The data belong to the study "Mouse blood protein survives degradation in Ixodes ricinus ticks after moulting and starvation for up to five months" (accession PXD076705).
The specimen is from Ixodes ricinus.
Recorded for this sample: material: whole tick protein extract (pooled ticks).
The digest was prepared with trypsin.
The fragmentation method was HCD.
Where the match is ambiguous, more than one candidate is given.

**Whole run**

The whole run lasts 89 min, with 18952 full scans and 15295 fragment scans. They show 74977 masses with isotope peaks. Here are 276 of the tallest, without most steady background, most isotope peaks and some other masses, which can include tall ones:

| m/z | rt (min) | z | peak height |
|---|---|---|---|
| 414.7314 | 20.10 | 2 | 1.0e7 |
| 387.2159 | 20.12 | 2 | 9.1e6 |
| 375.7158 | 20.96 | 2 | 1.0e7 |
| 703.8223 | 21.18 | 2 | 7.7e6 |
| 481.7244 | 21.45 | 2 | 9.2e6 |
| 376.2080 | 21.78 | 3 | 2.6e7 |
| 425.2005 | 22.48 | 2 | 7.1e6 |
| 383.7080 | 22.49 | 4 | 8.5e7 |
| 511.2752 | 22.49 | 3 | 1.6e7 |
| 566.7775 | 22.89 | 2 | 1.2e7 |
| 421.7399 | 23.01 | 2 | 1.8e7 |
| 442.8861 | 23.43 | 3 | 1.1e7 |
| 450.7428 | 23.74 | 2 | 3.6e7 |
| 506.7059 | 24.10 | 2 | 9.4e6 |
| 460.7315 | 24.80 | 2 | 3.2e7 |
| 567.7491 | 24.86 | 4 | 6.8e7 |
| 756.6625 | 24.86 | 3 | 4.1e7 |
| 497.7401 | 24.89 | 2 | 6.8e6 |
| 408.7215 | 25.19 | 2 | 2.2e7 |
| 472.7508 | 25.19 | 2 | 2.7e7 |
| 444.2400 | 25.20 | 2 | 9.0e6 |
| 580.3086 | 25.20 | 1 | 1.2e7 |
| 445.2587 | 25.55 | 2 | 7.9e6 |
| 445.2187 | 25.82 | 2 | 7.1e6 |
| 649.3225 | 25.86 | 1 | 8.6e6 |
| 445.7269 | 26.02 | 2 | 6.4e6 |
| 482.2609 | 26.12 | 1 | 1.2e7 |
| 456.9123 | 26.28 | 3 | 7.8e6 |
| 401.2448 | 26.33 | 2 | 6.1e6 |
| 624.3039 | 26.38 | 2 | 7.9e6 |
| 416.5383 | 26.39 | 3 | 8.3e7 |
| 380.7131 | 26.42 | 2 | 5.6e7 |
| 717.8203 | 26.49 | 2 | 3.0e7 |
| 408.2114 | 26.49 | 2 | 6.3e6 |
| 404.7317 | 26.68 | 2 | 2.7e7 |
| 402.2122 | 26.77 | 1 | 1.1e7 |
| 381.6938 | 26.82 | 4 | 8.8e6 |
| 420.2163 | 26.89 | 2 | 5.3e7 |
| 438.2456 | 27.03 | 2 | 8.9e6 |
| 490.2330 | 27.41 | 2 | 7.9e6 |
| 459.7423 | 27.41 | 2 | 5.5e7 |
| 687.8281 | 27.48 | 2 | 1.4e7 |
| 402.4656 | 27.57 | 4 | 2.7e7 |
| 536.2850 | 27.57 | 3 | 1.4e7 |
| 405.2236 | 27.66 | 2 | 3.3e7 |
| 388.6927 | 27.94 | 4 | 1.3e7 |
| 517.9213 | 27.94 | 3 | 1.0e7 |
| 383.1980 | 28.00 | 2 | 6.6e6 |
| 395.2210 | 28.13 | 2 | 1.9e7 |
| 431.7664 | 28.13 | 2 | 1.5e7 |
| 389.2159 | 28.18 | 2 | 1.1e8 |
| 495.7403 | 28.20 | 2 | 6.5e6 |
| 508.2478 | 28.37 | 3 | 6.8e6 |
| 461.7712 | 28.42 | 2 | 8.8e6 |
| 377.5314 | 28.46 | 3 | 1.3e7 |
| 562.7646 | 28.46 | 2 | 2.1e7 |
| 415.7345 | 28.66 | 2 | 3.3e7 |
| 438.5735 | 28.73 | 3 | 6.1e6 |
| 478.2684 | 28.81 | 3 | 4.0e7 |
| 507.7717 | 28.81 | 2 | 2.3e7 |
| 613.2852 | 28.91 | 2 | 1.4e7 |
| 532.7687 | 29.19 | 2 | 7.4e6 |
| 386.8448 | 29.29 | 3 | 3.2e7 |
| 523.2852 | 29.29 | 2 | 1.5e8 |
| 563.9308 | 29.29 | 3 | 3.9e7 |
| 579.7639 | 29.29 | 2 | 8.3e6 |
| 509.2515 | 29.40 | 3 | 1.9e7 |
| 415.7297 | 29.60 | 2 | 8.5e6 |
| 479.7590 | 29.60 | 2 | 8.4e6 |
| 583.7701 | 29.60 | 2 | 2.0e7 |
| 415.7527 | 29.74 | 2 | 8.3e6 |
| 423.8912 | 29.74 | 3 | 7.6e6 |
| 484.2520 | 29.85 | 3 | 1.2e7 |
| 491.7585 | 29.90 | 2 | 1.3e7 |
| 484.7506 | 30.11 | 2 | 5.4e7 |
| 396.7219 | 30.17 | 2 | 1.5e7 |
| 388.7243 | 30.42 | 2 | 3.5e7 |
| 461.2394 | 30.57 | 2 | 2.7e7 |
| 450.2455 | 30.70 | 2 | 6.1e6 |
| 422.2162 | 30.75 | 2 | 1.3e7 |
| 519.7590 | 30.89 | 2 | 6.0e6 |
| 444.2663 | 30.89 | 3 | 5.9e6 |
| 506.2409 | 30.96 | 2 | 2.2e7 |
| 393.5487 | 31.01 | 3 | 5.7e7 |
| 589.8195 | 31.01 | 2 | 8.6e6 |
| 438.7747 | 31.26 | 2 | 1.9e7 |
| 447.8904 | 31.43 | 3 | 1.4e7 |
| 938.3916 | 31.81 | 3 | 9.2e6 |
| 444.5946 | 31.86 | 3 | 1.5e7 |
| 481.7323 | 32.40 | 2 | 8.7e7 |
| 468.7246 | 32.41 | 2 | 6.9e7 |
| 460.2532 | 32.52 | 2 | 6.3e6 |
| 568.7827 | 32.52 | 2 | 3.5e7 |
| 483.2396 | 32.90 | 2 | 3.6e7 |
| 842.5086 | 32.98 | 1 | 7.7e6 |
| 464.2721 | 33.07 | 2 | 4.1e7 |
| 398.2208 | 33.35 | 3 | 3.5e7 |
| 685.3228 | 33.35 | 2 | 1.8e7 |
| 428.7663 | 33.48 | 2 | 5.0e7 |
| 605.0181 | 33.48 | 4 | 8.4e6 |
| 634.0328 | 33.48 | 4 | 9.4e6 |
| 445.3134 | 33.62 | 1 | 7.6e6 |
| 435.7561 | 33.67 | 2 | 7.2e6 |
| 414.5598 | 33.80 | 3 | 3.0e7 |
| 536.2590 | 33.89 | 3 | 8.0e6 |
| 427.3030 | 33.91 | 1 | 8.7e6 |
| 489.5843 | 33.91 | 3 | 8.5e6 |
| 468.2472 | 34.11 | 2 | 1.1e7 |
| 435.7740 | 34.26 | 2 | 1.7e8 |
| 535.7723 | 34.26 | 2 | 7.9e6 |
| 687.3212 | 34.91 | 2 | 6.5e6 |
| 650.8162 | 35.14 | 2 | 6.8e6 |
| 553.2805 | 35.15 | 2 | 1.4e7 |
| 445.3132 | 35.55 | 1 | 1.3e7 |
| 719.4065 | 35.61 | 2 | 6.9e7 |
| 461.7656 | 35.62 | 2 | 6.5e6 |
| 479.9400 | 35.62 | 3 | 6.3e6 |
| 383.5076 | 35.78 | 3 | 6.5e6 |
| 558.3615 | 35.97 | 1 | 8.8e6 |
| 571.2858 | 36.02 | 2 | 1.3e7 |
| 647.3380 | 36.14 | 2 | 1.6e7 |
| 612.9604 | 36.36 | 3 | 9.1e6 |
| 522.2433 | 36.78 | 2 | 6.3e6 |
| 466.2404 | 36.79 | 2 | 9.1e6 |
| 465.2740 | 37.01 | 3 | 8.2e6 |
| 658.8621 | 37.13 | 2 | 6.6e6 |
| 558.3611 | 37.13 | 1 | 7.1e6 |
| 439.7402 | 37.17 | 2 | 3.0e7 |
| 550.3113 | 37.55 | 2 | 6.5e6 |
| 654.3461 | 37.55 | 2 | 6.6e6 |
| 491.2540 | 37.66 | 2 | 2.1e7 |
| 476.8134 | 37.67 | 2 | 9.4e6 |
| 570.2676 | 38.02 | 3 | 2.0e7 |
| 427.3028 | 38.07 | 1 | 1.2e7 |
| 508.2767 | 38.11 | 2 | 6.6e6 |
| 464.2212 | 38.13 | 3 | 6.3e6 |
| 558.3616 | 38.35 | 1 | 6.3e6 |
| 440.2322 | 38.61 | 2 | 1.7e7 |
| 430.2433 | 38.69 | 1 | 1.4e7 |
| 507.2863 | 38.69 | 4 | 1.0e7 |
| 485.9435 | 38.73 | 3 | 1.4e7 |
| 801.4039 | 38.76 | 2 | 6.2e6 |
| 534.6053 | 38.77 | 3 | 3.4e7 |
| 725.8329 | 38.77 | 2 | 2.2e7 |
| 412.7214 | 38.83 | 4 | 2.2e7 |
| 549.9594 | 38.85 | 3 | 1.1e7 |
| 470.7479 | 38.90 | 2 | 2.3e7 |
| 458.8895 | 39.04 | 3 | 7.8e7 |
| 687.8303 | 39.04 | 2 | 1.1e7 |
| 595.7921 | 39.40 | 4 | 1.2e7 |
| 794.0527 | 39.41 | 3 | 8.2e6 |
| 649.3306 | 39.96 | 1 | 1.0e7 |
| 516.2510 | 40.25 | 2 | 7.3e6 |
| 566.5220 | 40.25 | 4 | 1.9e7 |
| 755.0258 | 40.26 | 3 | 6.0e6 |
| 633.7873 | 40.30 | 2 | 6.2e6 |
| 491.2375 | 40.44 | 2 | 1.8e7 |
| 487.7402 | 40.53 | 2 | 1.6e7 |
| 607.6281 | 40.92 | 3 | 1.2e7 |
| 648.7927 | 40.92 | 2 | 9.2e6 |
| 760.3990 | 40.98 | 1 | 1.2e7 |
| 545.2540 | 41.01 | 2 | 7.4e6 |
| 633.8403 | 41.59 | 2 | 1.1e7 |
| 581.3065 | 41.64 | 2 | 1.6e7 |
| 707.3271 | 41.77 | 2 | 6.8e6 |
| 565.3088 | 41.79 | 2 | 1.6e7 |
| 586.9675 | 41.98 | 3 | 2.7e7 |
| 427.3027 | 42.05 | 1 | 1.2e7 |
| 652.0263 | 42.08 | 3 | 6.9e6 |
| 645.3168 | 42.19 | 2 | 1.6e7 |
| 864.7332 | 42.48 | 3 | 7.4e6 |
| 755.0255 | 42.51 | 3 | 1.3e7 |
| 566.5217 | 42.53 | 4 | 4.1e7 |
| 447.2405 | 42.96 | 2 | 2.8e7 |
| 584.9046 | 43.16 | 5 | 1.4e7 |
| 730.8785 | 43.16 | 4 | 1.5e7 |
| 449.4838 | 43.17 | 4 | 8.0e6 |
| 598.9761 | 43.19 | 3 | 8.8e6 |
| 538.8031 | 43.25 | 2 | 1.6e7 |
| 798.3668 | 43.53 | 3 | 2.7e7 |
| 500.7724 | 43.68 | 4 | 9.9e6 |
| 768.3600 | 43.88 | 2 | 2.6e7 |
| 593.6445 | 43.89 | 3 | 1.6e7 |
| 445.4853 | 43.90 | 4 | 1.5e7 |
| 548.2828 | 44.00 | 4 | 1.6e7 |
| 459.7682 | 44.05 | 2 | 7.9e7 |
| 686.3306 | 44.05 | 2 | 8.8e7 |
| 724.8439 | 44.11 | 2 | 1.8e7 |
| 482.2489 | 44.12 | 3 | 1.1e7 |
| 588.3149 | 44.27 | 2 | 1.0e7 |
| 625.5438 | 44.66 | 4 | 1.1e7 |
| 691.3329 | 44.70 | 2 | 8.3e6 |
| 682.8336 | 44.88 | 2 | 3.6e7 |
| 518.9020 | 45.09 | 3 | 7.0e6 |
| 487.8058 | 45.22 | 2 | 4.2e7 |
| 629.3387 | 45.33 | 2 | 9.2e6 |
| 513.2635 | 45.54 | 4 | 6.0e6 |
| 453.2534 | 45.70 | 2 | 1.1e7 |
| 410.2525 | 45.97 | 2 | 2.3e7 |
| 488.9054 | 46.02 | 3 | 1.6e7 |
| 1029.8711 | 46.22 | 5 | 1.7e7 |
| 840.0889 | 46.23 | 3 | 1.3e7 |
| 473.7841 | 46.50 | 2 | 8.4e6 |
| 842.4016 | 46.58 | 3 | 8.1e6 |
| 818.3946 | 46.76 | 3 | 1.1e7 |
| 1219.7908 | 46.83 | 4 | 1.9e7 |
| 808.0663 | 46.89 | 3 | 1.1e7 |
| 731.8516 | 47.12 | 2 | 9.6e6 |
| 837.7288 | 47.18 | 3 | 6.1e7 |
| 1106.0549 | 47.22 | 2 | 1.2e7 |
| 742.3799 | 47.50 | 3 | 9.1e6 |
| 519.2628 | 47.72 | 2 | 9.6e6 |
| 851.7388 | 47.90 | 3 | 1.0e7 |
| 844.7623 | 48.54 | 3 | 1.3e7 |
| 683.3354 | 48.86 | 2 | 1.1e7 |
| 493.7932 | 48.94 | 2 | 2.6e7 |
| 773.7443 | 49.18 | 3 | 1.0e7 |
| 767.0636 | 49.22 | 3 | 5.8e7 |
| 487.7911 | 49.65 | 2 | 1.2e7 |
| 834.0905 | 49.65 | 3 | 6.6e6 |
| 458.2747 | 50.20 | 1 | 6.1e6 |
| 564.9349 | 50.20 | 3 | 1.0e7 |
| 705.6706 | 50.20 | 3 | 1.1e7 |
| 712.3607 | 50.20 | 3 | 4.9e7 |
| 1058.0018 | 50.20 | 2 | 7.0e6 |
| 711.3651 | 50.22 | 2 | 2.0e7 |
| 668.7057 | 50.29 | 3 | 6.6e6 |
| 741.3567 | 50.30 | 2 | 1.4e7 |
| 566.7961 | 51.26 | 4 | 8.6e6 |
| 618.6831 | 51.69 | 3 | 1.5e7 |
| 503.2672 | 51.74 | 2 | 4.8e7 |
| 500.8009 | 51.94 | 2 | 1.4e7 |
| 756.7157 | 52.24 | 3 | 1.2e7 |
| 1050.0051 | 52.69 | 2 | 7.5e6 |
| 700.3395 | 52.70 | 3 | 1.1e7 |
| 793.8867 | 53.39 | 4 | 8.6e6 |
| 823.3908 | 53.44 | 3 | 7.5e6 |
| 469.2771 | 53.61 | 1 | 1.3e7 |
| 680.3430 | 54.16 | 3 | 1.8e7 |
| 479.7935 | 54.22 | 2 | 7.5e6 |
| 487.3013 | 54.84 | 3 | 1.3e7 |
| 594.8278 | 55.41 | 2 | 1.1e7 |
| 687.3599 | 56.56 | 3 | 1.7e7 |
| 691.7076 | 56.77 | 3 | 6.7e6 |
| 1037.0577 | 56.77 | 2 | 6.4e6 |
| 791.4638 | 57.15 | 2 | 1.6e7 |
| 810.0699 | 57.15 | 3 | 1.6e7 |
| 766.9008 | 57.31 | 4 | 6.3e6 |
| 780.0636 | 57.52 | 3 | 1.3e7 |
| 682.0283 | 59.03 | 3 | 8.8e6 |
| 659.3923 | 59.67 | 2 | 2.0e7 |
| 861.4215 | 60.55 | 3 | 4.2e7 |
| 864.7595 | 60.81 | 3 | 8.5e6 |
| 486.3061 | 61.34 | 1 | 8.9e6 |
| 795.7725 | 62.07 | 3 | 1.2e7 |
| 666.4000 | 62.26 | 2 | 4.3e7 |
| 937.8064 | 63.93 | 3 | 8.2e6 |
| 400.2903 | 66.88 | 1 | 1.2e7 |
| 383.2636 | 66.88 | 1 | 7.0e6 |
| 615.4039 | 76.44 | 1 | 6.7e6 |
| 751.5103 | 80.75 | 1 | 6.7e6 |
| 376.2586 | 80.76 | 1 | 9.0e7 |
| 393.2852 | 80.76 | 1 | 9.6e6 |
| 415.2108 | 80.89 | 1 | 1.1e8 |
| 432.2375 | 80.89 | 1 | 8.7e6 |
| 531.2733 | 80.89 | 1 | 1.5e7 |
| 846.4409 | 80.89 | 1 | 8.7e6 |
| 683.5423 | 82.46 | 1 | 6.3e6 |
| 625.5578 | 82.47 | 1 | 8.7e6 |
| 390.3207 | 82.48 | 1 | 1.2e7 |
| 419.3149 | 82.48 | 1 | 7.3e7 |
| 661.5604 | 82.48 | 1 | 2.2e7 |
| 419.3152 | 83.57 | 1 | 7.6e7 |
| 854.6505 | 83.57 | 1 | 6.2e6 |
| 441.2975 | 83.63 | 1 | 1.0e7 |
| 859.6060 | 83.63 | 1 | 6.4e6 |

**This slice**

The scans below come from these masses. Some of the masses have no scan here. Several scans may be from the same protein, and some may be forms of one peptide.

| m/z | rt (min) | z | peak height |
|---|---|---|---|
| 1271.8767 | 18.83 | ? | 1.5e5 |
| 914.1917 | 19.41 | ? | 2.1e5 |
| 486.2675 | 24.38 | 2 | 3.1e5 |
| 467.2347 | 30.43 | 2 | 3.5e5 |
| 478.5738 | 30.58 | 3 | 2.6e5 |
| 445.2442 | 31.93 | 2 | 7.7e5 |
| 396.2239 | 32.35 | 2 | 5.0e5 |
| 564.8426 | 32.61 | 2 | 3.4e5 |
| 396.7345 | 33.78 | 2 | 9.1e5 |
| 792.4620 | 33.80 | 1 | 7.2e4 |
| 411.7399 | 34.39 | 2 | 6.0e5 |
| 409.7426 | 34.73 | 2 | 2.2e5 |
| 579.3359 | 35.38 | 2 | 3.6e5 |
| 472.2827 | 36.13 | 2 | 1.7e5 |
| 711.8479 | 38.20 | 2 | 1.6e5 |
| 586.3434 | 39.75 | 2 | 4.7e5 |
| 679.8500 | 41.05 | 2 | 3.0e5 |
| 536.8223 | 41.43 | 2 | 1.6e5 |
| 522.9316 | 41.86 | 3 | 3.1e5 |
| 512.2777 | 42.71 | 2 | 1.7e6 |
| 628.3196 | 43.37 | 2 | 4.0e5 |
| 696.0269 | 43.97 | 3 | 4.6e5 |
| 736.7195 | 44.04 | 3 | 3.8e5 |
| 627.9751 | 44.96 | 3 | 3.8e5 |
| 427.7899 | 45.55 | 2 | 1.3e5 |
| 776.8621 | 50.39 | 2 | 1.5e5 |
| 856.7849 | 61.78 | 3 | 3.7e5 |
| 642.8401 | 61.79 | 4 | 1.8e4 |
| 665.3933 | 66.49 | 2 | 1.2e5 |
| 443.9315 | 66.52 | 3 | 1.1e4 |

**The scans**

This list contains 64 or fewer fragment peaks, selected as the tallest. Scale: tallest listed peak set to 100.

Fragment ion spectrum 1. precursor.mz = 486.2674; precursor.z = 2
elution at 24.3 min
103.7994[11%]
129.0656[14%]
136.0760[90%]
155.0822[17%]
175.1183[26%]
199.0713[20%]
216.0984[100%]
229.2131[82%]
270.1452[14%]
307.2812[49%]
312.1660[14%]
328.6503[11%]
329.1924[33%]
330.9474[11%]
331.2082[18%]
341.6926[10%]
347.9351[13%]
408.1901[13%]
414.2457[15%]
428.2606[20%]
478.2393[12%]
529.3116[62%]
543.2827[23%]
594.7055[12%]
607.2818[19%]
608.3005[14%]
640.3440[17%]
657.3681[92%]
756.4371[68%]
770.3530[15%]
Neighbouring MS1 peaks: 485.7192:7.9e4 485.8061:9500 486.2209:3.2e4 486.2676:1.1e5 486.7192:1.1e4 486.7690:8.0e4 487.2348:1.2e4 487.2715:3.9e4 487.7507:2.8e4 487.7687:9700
ID: TNVQTVGPR
Estimated probability: 0.99
Fragment assignments: 175.1183 = y1, 329.1924 = y3, 428.2606 = y4, 529.3116 = y5, 657.3681 = y6, 756.4371 = y7, 216.0984 = b2, 312.1660 = y3-NH3, 640.3440 = y6-NH3, 199.0713 = b2-NH3, 155.0822 = int(GP)

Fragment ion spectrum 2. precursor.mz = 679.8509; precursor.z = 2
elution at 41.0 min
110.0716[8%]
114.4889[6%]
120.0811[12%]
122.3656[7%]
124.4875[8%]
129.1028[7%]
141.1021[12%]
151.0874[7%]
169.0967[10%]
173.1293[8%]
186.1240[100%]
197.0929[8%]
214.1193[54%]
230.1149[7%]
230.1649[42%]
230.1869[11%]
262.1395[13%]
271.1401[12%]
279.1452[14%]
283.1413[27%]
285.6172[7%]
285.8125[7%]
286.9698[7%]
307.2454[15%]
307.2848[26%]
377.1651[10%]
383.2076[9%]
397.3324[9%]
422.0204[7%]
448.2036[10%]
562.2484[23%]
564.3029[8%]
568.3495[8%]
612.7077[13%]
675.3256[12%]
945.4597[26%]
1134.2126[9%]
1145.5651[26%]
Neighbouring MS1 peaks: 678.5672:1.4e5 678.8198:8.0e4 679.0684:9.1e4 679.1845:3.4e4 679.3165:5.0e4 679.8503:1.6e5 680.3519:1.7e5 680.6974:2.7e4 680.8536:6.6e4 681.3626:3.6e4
ID: NVSLGNVINADDK
Estimated probability: 0.99
Fragment assignments: 262.1395 = y2, 377.1651 = y3, 448.2036 = y4, 562.2484 = y5, 675.3256 = y6, 945.4597 = y9, 1145.5651 = y11, 214.1193 = b2, 129.1028 = y1-H2O, 197.0929 = b2-NH3, 283.1413 = b3-H2O, 186.1240 = a2, 271.1401 = int(GNV)

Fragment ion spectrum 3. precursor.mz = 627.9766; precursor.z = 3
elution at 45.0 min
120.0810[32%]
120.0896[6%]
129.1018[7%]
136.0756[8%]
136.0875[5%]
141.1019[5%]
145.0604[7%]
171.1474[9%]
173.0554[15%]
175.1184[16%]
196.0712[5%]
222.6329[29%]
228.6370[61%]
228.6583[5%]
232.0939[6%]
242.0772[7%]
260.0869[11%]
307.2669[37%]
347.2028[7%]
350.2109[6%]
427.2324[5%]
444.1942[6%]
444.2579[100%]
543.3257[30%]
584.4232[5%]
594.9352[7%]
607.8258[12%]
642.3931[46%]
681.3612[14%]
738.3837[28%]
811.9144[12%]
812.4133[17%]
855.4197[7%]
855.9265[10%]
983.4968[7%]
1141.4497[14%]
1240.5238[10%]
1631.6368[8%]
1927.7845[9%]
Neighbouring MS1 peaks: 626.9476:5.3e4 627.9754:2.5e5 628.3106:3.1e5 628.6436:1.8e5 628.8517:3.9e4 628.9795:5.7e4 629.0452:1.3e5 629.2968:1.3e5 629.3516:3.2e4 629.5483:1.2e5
ID: DGSFNFDRDSVVVPATR
Estimated probability: 0.99
Fragment assignments: 175.1184 = y1, 347.2028 = y3, 444.2579 = y4, 222.6329 = y4++, 543.3257 = y5, 642.3931 = y6, 607.8258 = y11++, 681.3612 = y12++, 738.3837 = y13++, 811.9144 = y14++, 173.0554 = b2, 260.0869 = b3, 1141.4497 = b10, 1240.5238 = b11, 427.2324 = y4-NH3, 242.0772 = b3-H2O, 145.0604 = a2, 232.0939 = a3, 120.0810 = immonium F, 812.4133 = y14++ M+1

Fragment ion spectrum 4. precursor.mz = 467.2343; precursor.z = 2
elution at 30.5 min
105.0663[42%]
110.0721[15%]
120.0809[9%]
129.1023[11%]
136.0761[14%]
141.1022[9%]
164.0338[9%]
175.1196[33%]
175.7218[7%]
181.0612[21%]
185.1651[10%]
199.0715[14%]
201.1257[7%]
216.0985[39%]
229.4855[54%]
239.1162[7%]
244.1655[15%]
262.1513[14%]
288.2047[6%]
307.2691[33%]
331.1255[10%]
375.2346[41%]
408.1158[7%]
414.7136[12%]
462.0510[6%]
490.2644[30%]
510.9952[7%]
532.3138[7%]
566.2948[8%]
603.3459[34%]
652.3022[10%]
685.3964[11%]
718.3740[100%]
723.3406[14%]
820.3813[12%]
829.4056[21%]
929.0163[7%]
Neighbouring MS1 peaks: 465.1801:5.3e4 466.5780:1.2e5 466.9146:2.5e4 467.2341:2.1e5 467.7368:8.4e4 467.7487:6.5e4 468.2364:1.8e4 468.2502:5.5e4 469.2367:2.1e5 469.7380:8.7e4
ID: SQDLDSLR
Estimated probability: 0.99
Fragment assignments: 175.1196 = y1, 288.2047 = y2, 375.2346 = y3, 490.2644 = y4, 603.3459 = y5, 718.3740 = y6, 216.0985 = b2, 331.1255 = b3, 829.4056 = y7-NH3, 414.7136 = y7-H2O++, 199.0715 = b2-NH3, 201.1257 = int(SL)

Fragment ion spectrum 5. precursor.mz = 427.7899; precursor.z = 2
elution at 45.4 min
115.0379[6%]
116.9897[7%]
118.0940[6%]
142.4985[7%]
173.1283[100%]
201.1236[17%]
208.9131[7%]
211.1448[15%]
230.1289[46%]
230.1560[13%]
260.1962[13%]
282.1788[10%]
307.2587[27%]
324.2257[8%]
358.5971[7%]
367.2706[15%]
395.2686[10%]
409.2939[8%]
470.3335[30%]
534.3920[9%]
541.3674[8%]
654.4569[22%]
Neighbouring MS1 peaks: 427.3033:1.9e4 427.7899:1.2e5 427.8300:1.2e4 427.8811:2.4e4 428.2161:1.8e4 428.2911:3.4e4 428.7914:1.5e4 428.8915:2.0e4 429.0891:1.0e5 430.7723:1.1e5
ID: SILAPLIK
Estimated probability: 0.80
Also possible: anything else, 0.20
Fragment assignments: 260.1962 = y2, 470.3335 = y4, 541.3674 = y5, 654.4569 = y6, 201.1236 = b2, 173.1283 = a2, 211.1448 = int(PL), 282.1788 = int(LAP), 324.2257 = int(PLI)

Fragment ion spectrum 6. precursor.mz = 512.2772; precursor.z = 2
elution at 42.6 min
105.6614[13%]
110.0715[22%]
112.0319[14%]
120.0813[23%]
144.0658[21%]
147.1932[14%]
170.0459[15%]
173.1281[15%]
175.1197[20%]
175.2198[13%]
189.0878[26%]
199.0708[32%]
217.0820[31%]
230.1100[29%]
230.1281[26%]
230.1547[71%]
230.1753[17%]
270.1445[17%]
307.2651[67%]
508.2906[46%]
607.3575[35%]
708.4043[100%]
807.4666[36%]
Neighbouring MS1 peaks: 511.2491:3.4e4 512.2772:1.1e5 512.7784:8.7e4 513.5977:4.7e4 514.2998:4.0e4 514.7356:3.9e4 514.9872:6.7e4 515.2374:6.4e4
ID: DTVTVFSVR
Estimated probability: 0.99
Fragment assignments: 175.1197 = y1, 508.2906 = y4, 607.3575 = y5, 708.4043 = y6, 807.4666 = y7, 217.0820 = b2, 199.0708 = b2-H2O, 189.0878 = a2, 120.0813 = immonium F

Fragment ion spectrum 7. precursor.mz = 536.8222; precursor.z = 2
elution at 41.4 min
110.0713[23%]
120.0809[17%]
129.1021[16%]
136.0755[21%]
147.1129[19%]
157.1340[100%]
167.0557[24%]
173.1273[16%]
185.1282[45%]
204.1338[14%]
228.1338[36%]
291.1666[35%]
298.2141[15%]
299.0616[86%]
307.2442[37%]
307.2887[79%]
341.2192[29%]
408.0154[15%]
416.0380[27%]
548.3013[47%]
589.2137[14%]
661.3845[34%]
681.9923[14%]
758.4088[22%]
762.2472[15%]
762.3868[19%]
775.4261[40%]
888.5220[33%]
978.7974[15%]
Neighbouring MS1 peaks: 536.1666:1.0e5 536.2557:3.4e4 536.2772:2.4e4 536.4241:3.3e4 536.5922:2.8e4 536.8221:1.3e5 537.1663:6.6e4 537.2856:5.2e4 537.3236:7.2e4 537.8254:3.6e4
ID: AILNIASVSGK
Estimated probability: 0.99
Fragment assignments: 147.1129 = y1, 204.1338 = y2, 291.1666 = y3, 548.3013 = y6, 661.3845 = y7, 775.4261 = y8, 888.5220 = y9, 185.1282 = b2, 298.2141 = b3, 129.1021 = y1-H2O, 758.4088 = y8-NH3, 157.1340 = a2, 228.1338 = int(LN), 341.2192 = int(ILN)

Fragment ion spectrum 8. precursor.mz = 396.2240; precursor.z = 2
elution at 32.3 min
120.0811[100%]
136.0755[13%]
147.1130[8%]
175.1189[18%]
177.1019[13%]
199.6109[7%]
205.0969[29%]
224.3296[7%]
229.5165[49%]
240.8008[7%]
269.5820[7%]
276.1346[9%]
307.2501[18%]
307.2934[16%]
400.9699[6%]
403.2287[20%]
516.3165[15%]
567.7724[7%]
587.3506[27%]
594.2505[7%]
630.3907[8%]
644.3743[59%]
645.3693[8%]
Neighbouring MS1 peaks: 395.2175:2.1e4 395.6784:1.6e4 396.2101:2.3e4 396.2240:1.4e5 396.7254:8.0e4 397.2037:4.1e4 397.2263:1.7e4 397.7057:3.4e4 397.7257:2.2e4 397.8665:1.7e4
ID: FGALVER
Estimated probability: 0.99
Fragment assignments: 175.1189 = y1, 403.2287 = y3, 516.3165 = y4, 587.3506 = y5, 644.3743 = y6, 205.0969 = b2, 276.1346 = b3, 177.1019 = a2, 120.0811 = immonium F

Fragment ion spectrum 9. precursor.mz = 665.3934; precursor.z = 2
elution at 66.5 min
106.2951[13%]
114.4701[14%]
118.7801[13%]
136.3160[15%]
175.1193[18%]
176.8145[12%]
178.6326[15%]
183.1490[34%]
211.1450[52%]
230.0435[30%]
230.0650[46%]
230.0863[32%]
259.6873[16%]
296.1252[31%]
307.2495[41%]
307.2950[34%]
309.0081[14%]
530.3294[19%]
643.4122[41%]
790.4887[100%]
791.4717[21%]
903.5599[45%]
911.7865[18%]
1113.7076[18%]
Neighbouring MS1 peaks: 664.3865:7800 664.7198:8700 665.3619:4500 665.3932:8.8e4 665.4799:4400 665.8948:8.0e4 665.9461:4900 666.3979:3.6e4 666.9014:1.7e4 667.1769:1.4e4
ID: ESPLIFLLLER
Estimated probability: 0.99
Fragment assignments: 175.1193 = y1, 530.3294 = y4, 643.4122 = y5, 790.4887 = y6, 903.5599 = y7, 1113.7076 = y9, 296.1252 = b3-H2O

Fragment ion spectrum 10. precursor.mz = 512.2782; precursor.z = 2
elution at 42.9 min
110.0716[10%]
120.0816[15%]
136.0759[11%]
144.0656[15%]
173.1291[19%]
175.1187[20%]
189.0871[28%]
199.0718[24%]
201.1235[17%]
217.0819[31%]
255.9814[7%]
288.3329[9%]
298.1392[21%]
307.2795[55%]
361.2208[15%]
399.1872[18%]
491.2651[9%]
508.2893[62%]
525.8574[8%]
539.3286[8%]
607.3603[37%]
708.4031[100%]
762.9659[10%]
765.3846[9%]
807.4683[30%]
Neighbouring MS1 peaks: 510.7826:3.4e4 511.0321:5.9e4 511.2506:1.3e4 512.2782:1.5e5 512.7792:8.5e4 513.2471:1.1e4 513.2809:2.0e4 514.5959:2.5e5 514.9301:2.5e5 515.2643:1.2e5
Same precursor as scan 6 and at about the same time. Recurring here: scan 6's b2, y1, y4, y5, y6 and y7.
ID: DTVTVFSVR
Estimated probability: 0.99
Fragment assignments: 175.1187 = y1, 361.2208 = y3, 508.2893 = y4, 607.3603 = y5, 708.4031 = y6, 807.4683 = y7, 217.0819 = b2, 491.2651 = y4-NH3, 199.0718 = b2-H2O, 298.1392 = b3-H2O, 399.1872 = b4-H2O, 189.0871 = a2, 173.1291 = int(TV-CO), 201.1235 = int(TV), 120.0816 = immonium F

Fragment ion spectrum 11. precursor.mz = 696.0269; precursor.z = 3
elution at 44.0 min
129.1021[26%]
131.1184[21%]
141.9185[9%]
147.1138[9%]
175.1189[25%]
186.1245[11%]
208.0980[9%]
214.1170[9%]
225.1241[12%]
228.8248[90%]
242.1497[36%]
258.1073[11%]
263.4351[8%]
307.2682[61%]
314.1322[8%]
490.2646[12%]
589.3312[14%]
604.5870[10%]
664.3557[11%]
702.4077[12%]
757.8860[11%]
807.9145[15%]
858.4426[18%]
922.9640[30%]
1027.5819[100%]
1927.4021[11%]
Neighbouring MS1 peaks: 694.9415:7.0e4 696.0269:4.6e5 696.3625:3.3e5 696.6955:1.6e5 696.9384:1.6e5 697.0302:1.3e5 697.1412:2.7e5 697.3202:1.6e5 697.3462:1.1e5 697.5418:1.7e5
ID: IQETTGEDGKPDLLVSLDR
Estimated probability: 0.99
Fragment assignments: 175.1189 = y1, 490.2646 = y4, 589.3312 = y5, 702.4077 = y6, 1027.5819 = y9, 664.3557 = y12++, 807.9145 = y15++, 858.4426 = y16++, 922.9640 = y17++, 242.1497 = b2, 225.1241 = b2-NH3, 186.1245 = int(GK), 258.1073 = int(QE)

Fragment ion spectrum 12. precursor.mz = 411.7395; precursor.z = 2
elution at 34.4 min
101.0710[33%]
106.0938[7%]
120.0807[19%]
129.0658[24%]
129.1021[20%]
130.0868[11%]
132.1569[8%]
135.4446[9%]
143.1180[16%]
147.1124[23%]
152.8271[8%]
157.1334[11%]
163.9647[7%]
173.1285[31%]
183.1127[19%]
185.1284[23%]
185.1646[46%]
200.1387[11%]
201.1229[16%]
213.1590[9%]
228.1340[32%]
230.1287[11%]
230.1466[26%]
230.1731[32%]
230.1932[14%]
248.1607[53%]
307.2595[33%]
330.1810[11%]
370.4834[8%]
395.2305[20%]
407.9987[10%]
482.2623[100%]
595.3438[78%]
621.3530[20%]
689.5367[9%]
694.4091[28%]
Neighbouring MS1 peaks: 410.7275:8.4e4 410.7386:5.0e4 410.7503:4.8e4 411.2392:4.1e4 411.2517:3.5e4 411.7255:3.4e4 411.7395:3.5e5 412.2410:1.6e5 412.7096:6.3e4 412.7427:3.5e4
ID: GAVISFTK
Estimated probability: 0.99
Fragment assignments: 147.1124 = y1, 248.1607 = y2, 395.2305 = y3, 482.2623 = y4, 595.3438 = y5, 694.4091 = y6, 129.0658 = b2, 228.1340 = b3, 129.1021 = y1-H2O, 130.0868 = y1-NH3, 230.1466 = y2-H2O, 101.0710 = a2, 200.1387 = a3, 173.1285 = int(IS-CO), 183.1127 = int(IS-H2O), 185.1646 = int(VI-CO), 201.1229 = int(IS), 213.1590 = int(VI), 120.0807 = immonium F

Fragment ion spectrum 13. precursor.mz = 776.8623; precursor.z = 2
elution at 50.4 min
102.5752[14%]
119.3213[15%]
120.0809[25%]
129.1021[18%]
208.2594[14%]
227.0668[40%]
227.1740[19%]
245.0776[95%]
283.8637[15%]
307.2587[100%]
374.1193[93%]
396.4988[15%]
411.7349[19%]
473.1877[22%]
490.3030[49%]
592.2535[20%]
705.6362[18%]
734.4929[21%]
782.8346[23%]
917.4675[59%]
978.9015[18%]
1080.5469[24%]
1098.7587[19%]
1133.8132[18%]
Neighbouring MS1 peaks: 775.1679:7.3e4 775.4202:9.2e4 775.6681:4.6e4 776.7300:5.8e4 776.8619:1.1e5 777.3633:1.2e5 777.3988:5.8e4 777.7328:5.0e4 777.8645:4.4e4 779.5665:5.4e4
ID: (ac)-SDEVYPNDTPFVK
Estimated probability: 0.90
Fragment assignments: 490.3030 = y4, 917.4675 = y8, 1080.5469 = y9, 245.0776 = b2, 374.1193 = b3, 473.1877 = b4, 129.1021 = y1-H2O, 227.0668 = b2-H2O, 120.0809 = immonium F

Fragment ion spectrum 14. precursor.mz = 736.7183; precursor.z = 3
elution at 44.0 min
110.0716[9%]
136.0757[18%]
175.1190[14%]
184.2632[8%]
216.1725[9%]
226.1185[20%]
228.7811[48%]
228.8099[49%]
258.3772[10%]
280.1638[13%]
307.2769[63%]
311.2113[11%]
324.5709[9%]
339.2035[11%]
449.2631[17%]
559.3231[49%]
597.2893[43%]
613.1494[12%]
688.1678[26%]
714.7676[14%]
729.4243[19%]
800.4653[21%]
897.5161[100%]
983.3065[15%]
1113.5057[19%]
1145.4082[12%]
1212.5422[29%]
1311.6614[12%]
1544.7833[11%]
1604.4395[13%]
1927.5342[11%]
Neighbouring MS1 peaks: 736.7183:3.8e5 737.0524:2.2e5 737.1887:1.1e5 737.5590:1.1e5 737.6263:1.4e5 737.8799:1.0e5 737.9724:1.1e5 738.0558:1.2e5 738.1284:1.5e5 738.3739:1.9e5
ID: GPGALEYHSSGGVVPAGIPSVTR
Estimated probability: 0.90
Fragment assignments: 175.1190 = y1, 559.3231 = y5, 280.1638 = y5++, 729.4243 = y7, 800.4653 = y8, 897.5161 = y9, 449.2631 = y9++, 1113.5057 = b12, 226.1185 = int(PGA), 339.2035 = int(PGAL), 110.0716 = immonium H, 136.0757 = immonium Y

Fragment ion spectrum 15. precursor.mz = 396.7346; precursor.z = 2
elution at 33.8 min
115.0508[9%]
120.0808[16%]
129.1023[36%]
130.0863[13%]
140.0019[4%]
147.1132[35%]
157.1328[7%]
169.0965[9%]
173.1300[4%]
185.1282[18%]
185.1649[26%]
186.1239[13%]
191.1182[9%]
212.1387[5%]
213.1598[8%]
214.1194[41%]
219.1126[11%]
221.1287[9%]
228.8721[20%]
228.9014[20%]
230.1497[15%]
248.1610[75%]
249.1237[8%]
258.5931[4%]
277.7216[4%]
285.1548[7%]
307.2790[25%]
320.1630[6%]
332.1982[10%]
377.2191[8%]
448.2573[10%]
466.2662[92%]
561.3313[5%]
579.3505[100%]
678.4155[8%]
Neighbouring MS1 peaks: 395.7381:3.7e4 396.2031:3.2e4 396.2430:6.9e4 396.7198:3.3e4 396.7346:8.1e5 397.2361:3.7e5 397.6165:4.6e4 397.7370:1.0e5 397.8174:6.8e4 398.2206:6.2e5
ID: GGVIAFTK
Estimated probability: 0.98
Fragment assignments: 147.1132 = y1, 248.1610 = y2, 466.2662 = y4, 579.3505 = y5, 678.4155 = y6, 115.0508 = b2, 214.1194 = b3, 129.1023 = y1-H2O, 130.0863 = y1-NH3, 230.1497 = y2-H2O, 377.2191 = y3-H2O, 448.2573 = y4-H2O, 186.1239 = a3, 157.1328 = int(IA-CO), 185.1282 = int(IA), 185.1649 = int(VI-CO), 191.1182 = int(AF-CO), 213.1598 = int(VI), 219.1126 = int(AF), 221.1287 = int(FT-CO), 249.1237 = int(FT), 320.1630 = int(AFT), 332.1982 = int(IAF), 120.0808 = immonium F

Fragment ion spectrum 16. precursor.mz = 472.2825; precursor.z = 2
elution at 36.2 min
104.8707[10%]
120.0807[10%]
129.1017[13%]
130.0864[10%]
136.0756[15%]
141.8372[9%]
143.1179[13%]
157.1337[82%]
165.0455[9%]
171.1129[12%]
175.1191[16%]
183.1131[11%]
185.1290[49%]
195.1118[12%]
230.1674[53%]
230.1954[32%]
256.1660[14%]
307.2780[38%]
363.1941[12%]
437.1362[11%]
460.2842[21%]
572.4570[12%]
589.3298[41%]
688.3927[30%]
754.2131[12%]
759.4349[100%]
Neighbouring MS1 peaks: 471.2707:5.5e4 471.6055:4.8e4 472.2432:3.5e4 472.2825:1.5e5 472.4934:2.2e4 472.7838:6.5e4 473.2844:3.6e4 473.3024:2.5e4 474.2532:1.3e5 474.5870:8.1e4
ID: AIAVELATR
Estimated probability: 0.99
Fragment assignments: 175.1191 = y1, 460.2842 = y4, 589.3298 = y5, 688.3927 = y6, 759.4349 = y7, 185.1290 = b2, 256.1660 = b3, 157.1337 = a2, 143.1179 = int(AV-CO), 171.1129 = int(AV)

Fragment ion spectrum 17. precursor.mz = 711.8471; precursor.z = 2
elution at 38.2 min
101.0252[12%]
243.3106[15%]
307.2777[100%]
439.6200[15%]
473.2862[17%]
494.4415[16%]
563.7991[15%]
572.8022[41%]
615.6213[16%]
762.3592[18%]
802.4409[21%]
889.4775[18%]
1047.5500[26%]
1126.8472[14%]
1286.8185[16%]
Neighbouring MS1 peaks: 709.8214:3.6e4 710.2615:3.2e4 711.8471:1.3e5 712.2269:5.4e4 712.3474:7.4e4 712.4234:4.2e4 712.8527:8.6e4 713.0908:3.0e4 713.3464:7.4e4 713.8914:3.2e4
ID: YDPGTSSLELQGR
Estimated probability: 0.90
Fragment assignments: 473.2862 = y4, 802.4409 = y7, 889.4775 = y8, 1047.5500 = y10, 572.8022 = y11++, 563.7991 = y11-H2O++

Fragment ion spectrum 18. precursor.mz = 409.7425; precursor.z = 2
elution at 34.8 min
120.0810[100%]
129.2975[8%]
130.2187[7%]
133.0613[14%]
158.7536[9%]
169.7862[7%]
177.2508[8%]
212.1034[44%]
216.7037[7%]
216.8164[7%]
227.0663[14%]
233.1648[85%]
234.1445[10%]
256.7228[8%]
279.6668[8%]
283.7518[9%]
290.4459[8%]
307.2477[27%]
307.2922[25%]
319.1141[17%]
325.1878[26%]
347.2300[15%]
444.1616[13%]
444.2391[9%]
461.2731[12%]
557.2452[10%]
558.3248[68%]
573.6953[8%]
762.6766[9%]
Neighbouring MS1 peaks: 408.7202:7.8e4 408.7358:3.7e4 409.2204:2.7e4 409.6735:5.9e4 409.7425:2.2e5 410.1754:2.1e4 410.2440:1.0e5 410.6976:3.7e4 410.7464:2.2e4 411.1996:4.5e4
ID: FIPNLSK
Estimated probability: 0.75
Also possible: anything else, 0.25
Fragment assignments: 234.1445 = y2, 347.2300 = y3, 461.2731 = y4, 558.3248 = y5, 279.6668 = y5++, 233.1648 = a2, 212.1034 = int(PN), 325.1878 = int(IPN), 120.0810 = immonium F

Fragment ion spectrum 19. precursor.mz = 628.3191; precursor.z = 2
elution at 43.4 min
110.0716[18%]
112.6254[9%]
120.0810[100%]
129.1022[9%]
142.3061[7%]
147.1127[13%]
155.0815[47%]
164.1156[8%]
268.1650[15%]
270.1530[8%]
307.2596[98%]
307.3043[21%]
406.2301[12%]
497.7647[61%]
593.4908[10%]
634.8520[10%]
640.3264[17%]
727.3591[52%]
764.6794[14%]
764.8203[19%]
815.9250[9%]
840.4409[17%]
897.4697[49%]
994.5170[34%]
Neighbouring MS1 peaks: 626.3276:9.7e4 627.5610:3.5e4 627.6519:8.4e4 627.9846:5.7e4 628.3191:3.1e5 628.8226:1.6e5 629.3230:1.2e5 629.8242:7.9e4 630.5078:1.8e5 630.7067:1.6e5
ID: GGFPGLSAYTASK
Estimated probability: 0.99
Fragment assignments: 147.1127 = y1, 406.2301 = y4, 640.3264 = y6, 727.3591 = y7, 840.4409 = y8, 897.4697 = y9, 994.5170 = y10, 497.7647 = y10++, 129.1022 = y1-H2O, 155.0815 = int(PG), 268.1650 = int(PGL), 120.0810 = immonium F

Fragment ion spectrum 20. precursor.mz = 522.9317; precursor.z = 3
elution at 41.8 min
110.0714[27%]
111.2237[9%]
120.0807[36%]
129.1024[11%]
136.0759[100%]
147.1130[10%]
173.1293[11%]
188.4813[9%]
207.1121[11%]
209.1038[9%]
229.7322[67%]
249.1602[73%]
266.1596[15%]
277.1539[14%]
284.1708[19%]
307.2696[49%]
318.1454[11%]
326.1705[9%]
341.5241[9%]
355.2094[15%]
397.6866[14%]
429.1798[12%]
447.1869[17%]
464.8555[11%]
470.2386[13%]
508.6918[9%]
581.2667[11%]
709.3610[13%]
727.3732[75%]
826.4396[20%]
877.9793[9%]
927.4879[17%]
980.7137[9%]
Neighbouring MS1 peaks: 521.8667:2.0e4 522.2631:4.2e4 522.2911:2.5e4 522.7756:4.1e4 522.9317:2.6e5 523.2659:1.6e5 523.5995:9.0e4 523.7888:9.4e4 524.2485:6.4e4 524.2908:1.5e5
ID: YIESFTVGSLDAHK
Estimated probability: 0.99
Fragment assignments: 147.1130 = y1, 284.1708 = y2, 355.2094 = y3, 470.2386 = y4, 727.3732 = y7, 826.4396 = y8, 927.4879 = y9, 277.1539 = b2, 129.1024 = y1-H2O, 266.1596 = y2-H2O, 709.3610 = y7-H2O, 249.1602 = a2, 209.1038 = int(AH), 110.0714 = immonium H, 120.0807 = immonium F, 136.0759 = immonium Y

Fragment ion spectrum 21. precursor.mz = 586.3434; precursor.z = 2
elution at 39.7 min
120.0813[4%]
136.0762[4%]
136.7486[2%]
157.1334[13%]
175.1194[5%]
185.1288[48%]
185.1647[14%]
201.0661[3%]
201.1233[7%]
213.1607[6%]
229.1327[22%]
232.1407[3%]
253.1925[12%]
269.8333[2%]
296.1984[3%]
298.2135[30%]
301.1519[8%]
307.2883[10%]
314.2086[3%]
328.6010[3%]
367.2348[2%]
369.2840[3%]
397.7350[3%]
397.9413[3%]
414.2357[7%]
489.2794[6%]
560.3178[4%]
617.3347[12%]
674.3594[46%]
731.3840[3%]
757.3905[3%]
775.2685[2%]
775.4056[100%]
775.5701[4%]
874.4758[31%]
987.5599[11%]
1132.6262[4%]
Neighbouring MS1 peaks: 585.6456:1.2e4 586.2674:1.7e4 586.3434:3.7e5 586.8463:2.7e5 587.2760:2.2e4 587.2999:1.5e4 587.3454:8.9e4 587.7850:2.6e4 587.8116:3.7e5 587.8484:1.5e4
ID: LALVTGGASGIGR
Estimated probability: 0.75
Also possible: LAIVTGGASGIGR, 0.25
The sequence fits with Ile and with Leu.
Fragment assignments, assuming the first: 175.1194 = y1, 232.1407 = y2, 489.2794 = y5, 560.3178 = y6, 617.3347 = y7, 674.3594 = y8, 775.4056 = y9, 874.4758 = y10, 987.5599 = y11, 185.1288 = b2, 298.2135 = b3, 757.3905 = y9-H2O, 157.1334 = a2, 185.1647 = int(LV-CO), 201.1233 = int(VT), 213.1607 = int(LV), 296.1984 = int(LVT-H2O), 314.2086 = int(LVT)

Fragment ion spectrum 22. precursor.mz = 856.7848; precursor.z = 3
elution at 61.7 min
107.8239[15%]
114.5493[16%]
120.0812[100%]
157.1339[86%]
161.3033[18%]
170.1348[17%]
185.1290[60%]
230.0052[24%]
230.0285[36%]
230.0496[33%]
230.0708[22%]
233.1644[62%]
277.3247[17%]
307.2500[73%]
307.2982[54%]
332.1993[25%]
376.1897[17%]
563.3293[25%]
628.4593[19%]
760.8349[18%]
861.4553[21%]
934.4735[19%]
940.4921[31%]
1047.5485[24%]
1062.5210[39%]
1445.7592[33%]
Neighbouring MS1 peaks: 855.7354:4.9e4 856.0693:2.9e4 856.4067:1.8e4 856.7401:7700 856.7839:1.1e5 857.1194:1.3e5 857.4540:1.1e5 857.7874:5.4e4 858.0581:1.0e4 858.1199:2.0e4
ID: AIFLDEGTLYGLDLLQQDRPYK
Estimated probability: 0.90
Fragment assignments: 563.3293 = y4, 934.4735 = y7, 1047.5485 = y8, 1445.7592 = y12, 861.4553 = y14++, 940.4921 = y16++, 1062.5210 = y18++, 185.1290 = b2, 332.1993 = b3, 157.1339 = a2, 120.0812 = immonium F

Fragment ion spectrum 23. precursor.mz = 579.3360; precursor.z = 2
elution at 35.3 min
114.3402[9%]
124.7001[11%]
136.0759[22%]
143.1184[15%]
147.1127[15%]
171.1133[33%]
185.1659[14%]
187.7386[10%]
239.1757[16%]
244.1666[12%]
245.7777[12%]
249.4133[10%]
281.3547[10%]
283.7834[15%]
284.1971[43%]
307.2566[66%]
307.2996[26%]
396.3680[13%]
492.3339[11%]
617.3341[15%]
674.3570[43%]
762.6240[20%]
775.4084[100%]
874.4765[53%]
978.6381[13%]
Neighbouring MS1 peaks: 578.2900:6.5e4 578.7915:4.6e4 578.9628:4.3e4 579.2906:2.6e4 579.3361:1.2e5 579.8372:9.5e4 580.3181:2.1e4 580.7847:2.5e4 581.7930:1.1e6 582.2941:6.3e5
ID: VAIVTGGASGIGR
Estimated probability: 0.60
Also possible: VALVTGGASGIGR, 0.30
The sequence fits with Ile and with Leu.
Fragment assignments, assuming the first: 617.3341 = y7, 674.3570 = y8, 775.4084 = y9, 874.4765 = y10, 171.1133 = b2, 284.1971 = b3, 143.1184 = a2

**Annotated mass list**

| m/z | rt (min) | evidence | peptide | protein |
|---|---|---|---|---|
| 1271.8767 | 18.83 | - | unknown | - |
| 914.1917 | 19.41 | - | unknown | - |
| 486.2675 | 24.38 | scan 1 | TNVQTVGPR | Catalase (A0A131XUB4) |
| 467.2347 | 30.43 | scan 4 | SQDLDSLR | Dipeptidyl peptidase 3 (A0A131XSR9) |
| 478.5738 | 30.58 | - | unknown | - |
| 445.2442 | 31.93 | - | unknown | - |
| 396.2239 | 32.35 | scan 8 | FGALVER | Dipeptidyl peptidase 3 (A0A131XSR9) |
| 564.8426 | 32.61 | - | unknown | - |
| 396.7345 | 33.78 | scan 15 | GGVIAFTK | (3R)-3-hydroxyacyl-CoA dehydrogenase (A0A0K8R5X6) |
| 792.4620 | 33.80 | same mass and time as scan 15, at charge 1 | GGVIAFTK | (3R)-3-hydroxyacyl-CoA dehydrogenase (A0A0K8R5X6) |
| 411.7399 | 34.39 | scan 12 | GAVISFTK | (3R)-3-hydroxyacyl-CoA dehydrogenase (A0A6B0V6T6) |
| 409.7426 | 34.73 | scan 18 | FIPNLSK (uncertain) | Dipeptidyl peptidase 3 (A0A131XSR9), if the peptide is right |
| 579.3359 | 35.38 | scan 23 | VAIVTGGASGIGR (I or L uncertain) | a variant or close relative of (3R)-3-hydroxyacyl-CoA dehydrogenase (A0A6B0V6T6) |
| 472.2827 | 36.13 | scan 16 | AIAVELATR | (3R)-3-hydroxyacyl-CoA dehydrogenase (A0A0K8R5X6) |
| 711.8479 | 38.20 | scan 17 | YDPGTSSLELQGR | (3R)-3-hydroxyacyl-CoA dehydrogenase (A0A0K8R5X6) |
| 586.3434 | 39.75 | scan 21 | LALVTGGASGIGR (I or L uncertain) | (3R)-3-hydroxyacyl-CoA dehydrogenase (A0A0K8R5X6) |
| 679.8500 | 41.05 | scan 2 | NVSLGNVINADDK | Dipeptidyl peptidase 3 (A0A131XSR9) |
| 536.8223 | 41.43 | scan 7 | AILNIASVSGK | (3R)-3-hydroxyacyl-CoA dehydrogenase (A0A6B0V6T6) |
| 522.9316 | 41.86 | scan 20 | YIESFTVGSLDAHK | Dipeptidyl peptidase 3 (A0A131XSR9) |
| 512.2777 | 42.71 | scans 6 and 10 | DTVTVFSVR | Putative secreted protein (A0A147BQW2) |
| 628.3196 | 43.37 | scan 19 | GGFPGLSAYTASK | (3R)-3-hydroxyacyl-CoA dehydrogenase (A0A0K8R5X6) |
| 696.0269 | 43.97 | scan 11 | IQETTGEDGKPDLLVSLDR | Dipeptidyl peptidase 3 (A0A131XSR9) |
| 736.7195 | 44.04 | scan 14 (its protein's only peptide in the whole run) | GPGALEYHSSGGVVPAGIPSVTR | Uncharacterized protein (V5ICA7) (rests on one peptide) |
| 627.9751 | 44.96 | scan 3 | DGSFNFDRDSVVVPATR | Dipeptidyl peptidase 3 (A0A131XSR9) |
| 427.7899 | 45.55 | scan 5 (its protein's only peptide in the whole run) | SILAPLIK (uncertain) | Putative secreted protein (V5GPZ5), if the peptide is right (rests on one peptide) |
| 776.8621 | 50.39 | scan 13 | (ac)-SDEVYPNDTPFVK | Dipeptidyl peptidase 3 (A0A131XSR9) |
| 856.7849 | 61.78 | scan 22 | AIFLDEGTLYGLDLLQQDRPYK | Putative secreted protein (A0A147BQW2) |
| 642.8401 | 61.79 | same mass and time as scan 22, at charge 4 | AIFLDEGTLYGLDLLQQDRPYK | Putative secreted protein (A0A147BQW2) |
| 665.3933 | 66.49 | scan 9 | ESPLIFLLLER | Dipeptidyl peptidase 3 (A0A131XSR9) |
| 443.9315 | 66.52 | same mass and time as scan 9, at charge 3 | ESPLIFLLLER | Dipeptidyl peptidase 3 (A0A131XSR9) |

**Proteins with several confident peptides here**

- Scans 2, 3, 4, 8, 9, 11, 13 and 20: 8 peptides of Dipeptidyl peptidase 3 (A0A131XSR9). These scans cover residues 2-14, 53-63, 67-74, 278-291, 340-346, 403-415, 461-477 and 589-607 of its 726 residues. Scan 18 may belong here too.
- Scans 6, 10 and 22: 2 peptides of Putative secreted protein (A0A147BQW2). These scans cover residues 63-84 and 91-99 of its 207 residues.
- Scans 7, 12 and 23: 3 peptides of (3R)-3-hydroxyacyl-CoA dehydrogenase (A0A6B0V6T6) or of its close relatives.
- Scans 15, 16, 17, 19 and 21: 5 peptides of (3R)-3-hydroxyacyl-CoA dehydrogenase (A0A0K8R5X6). These scans cover residues 52-77 and 211-240 of its 312 residues.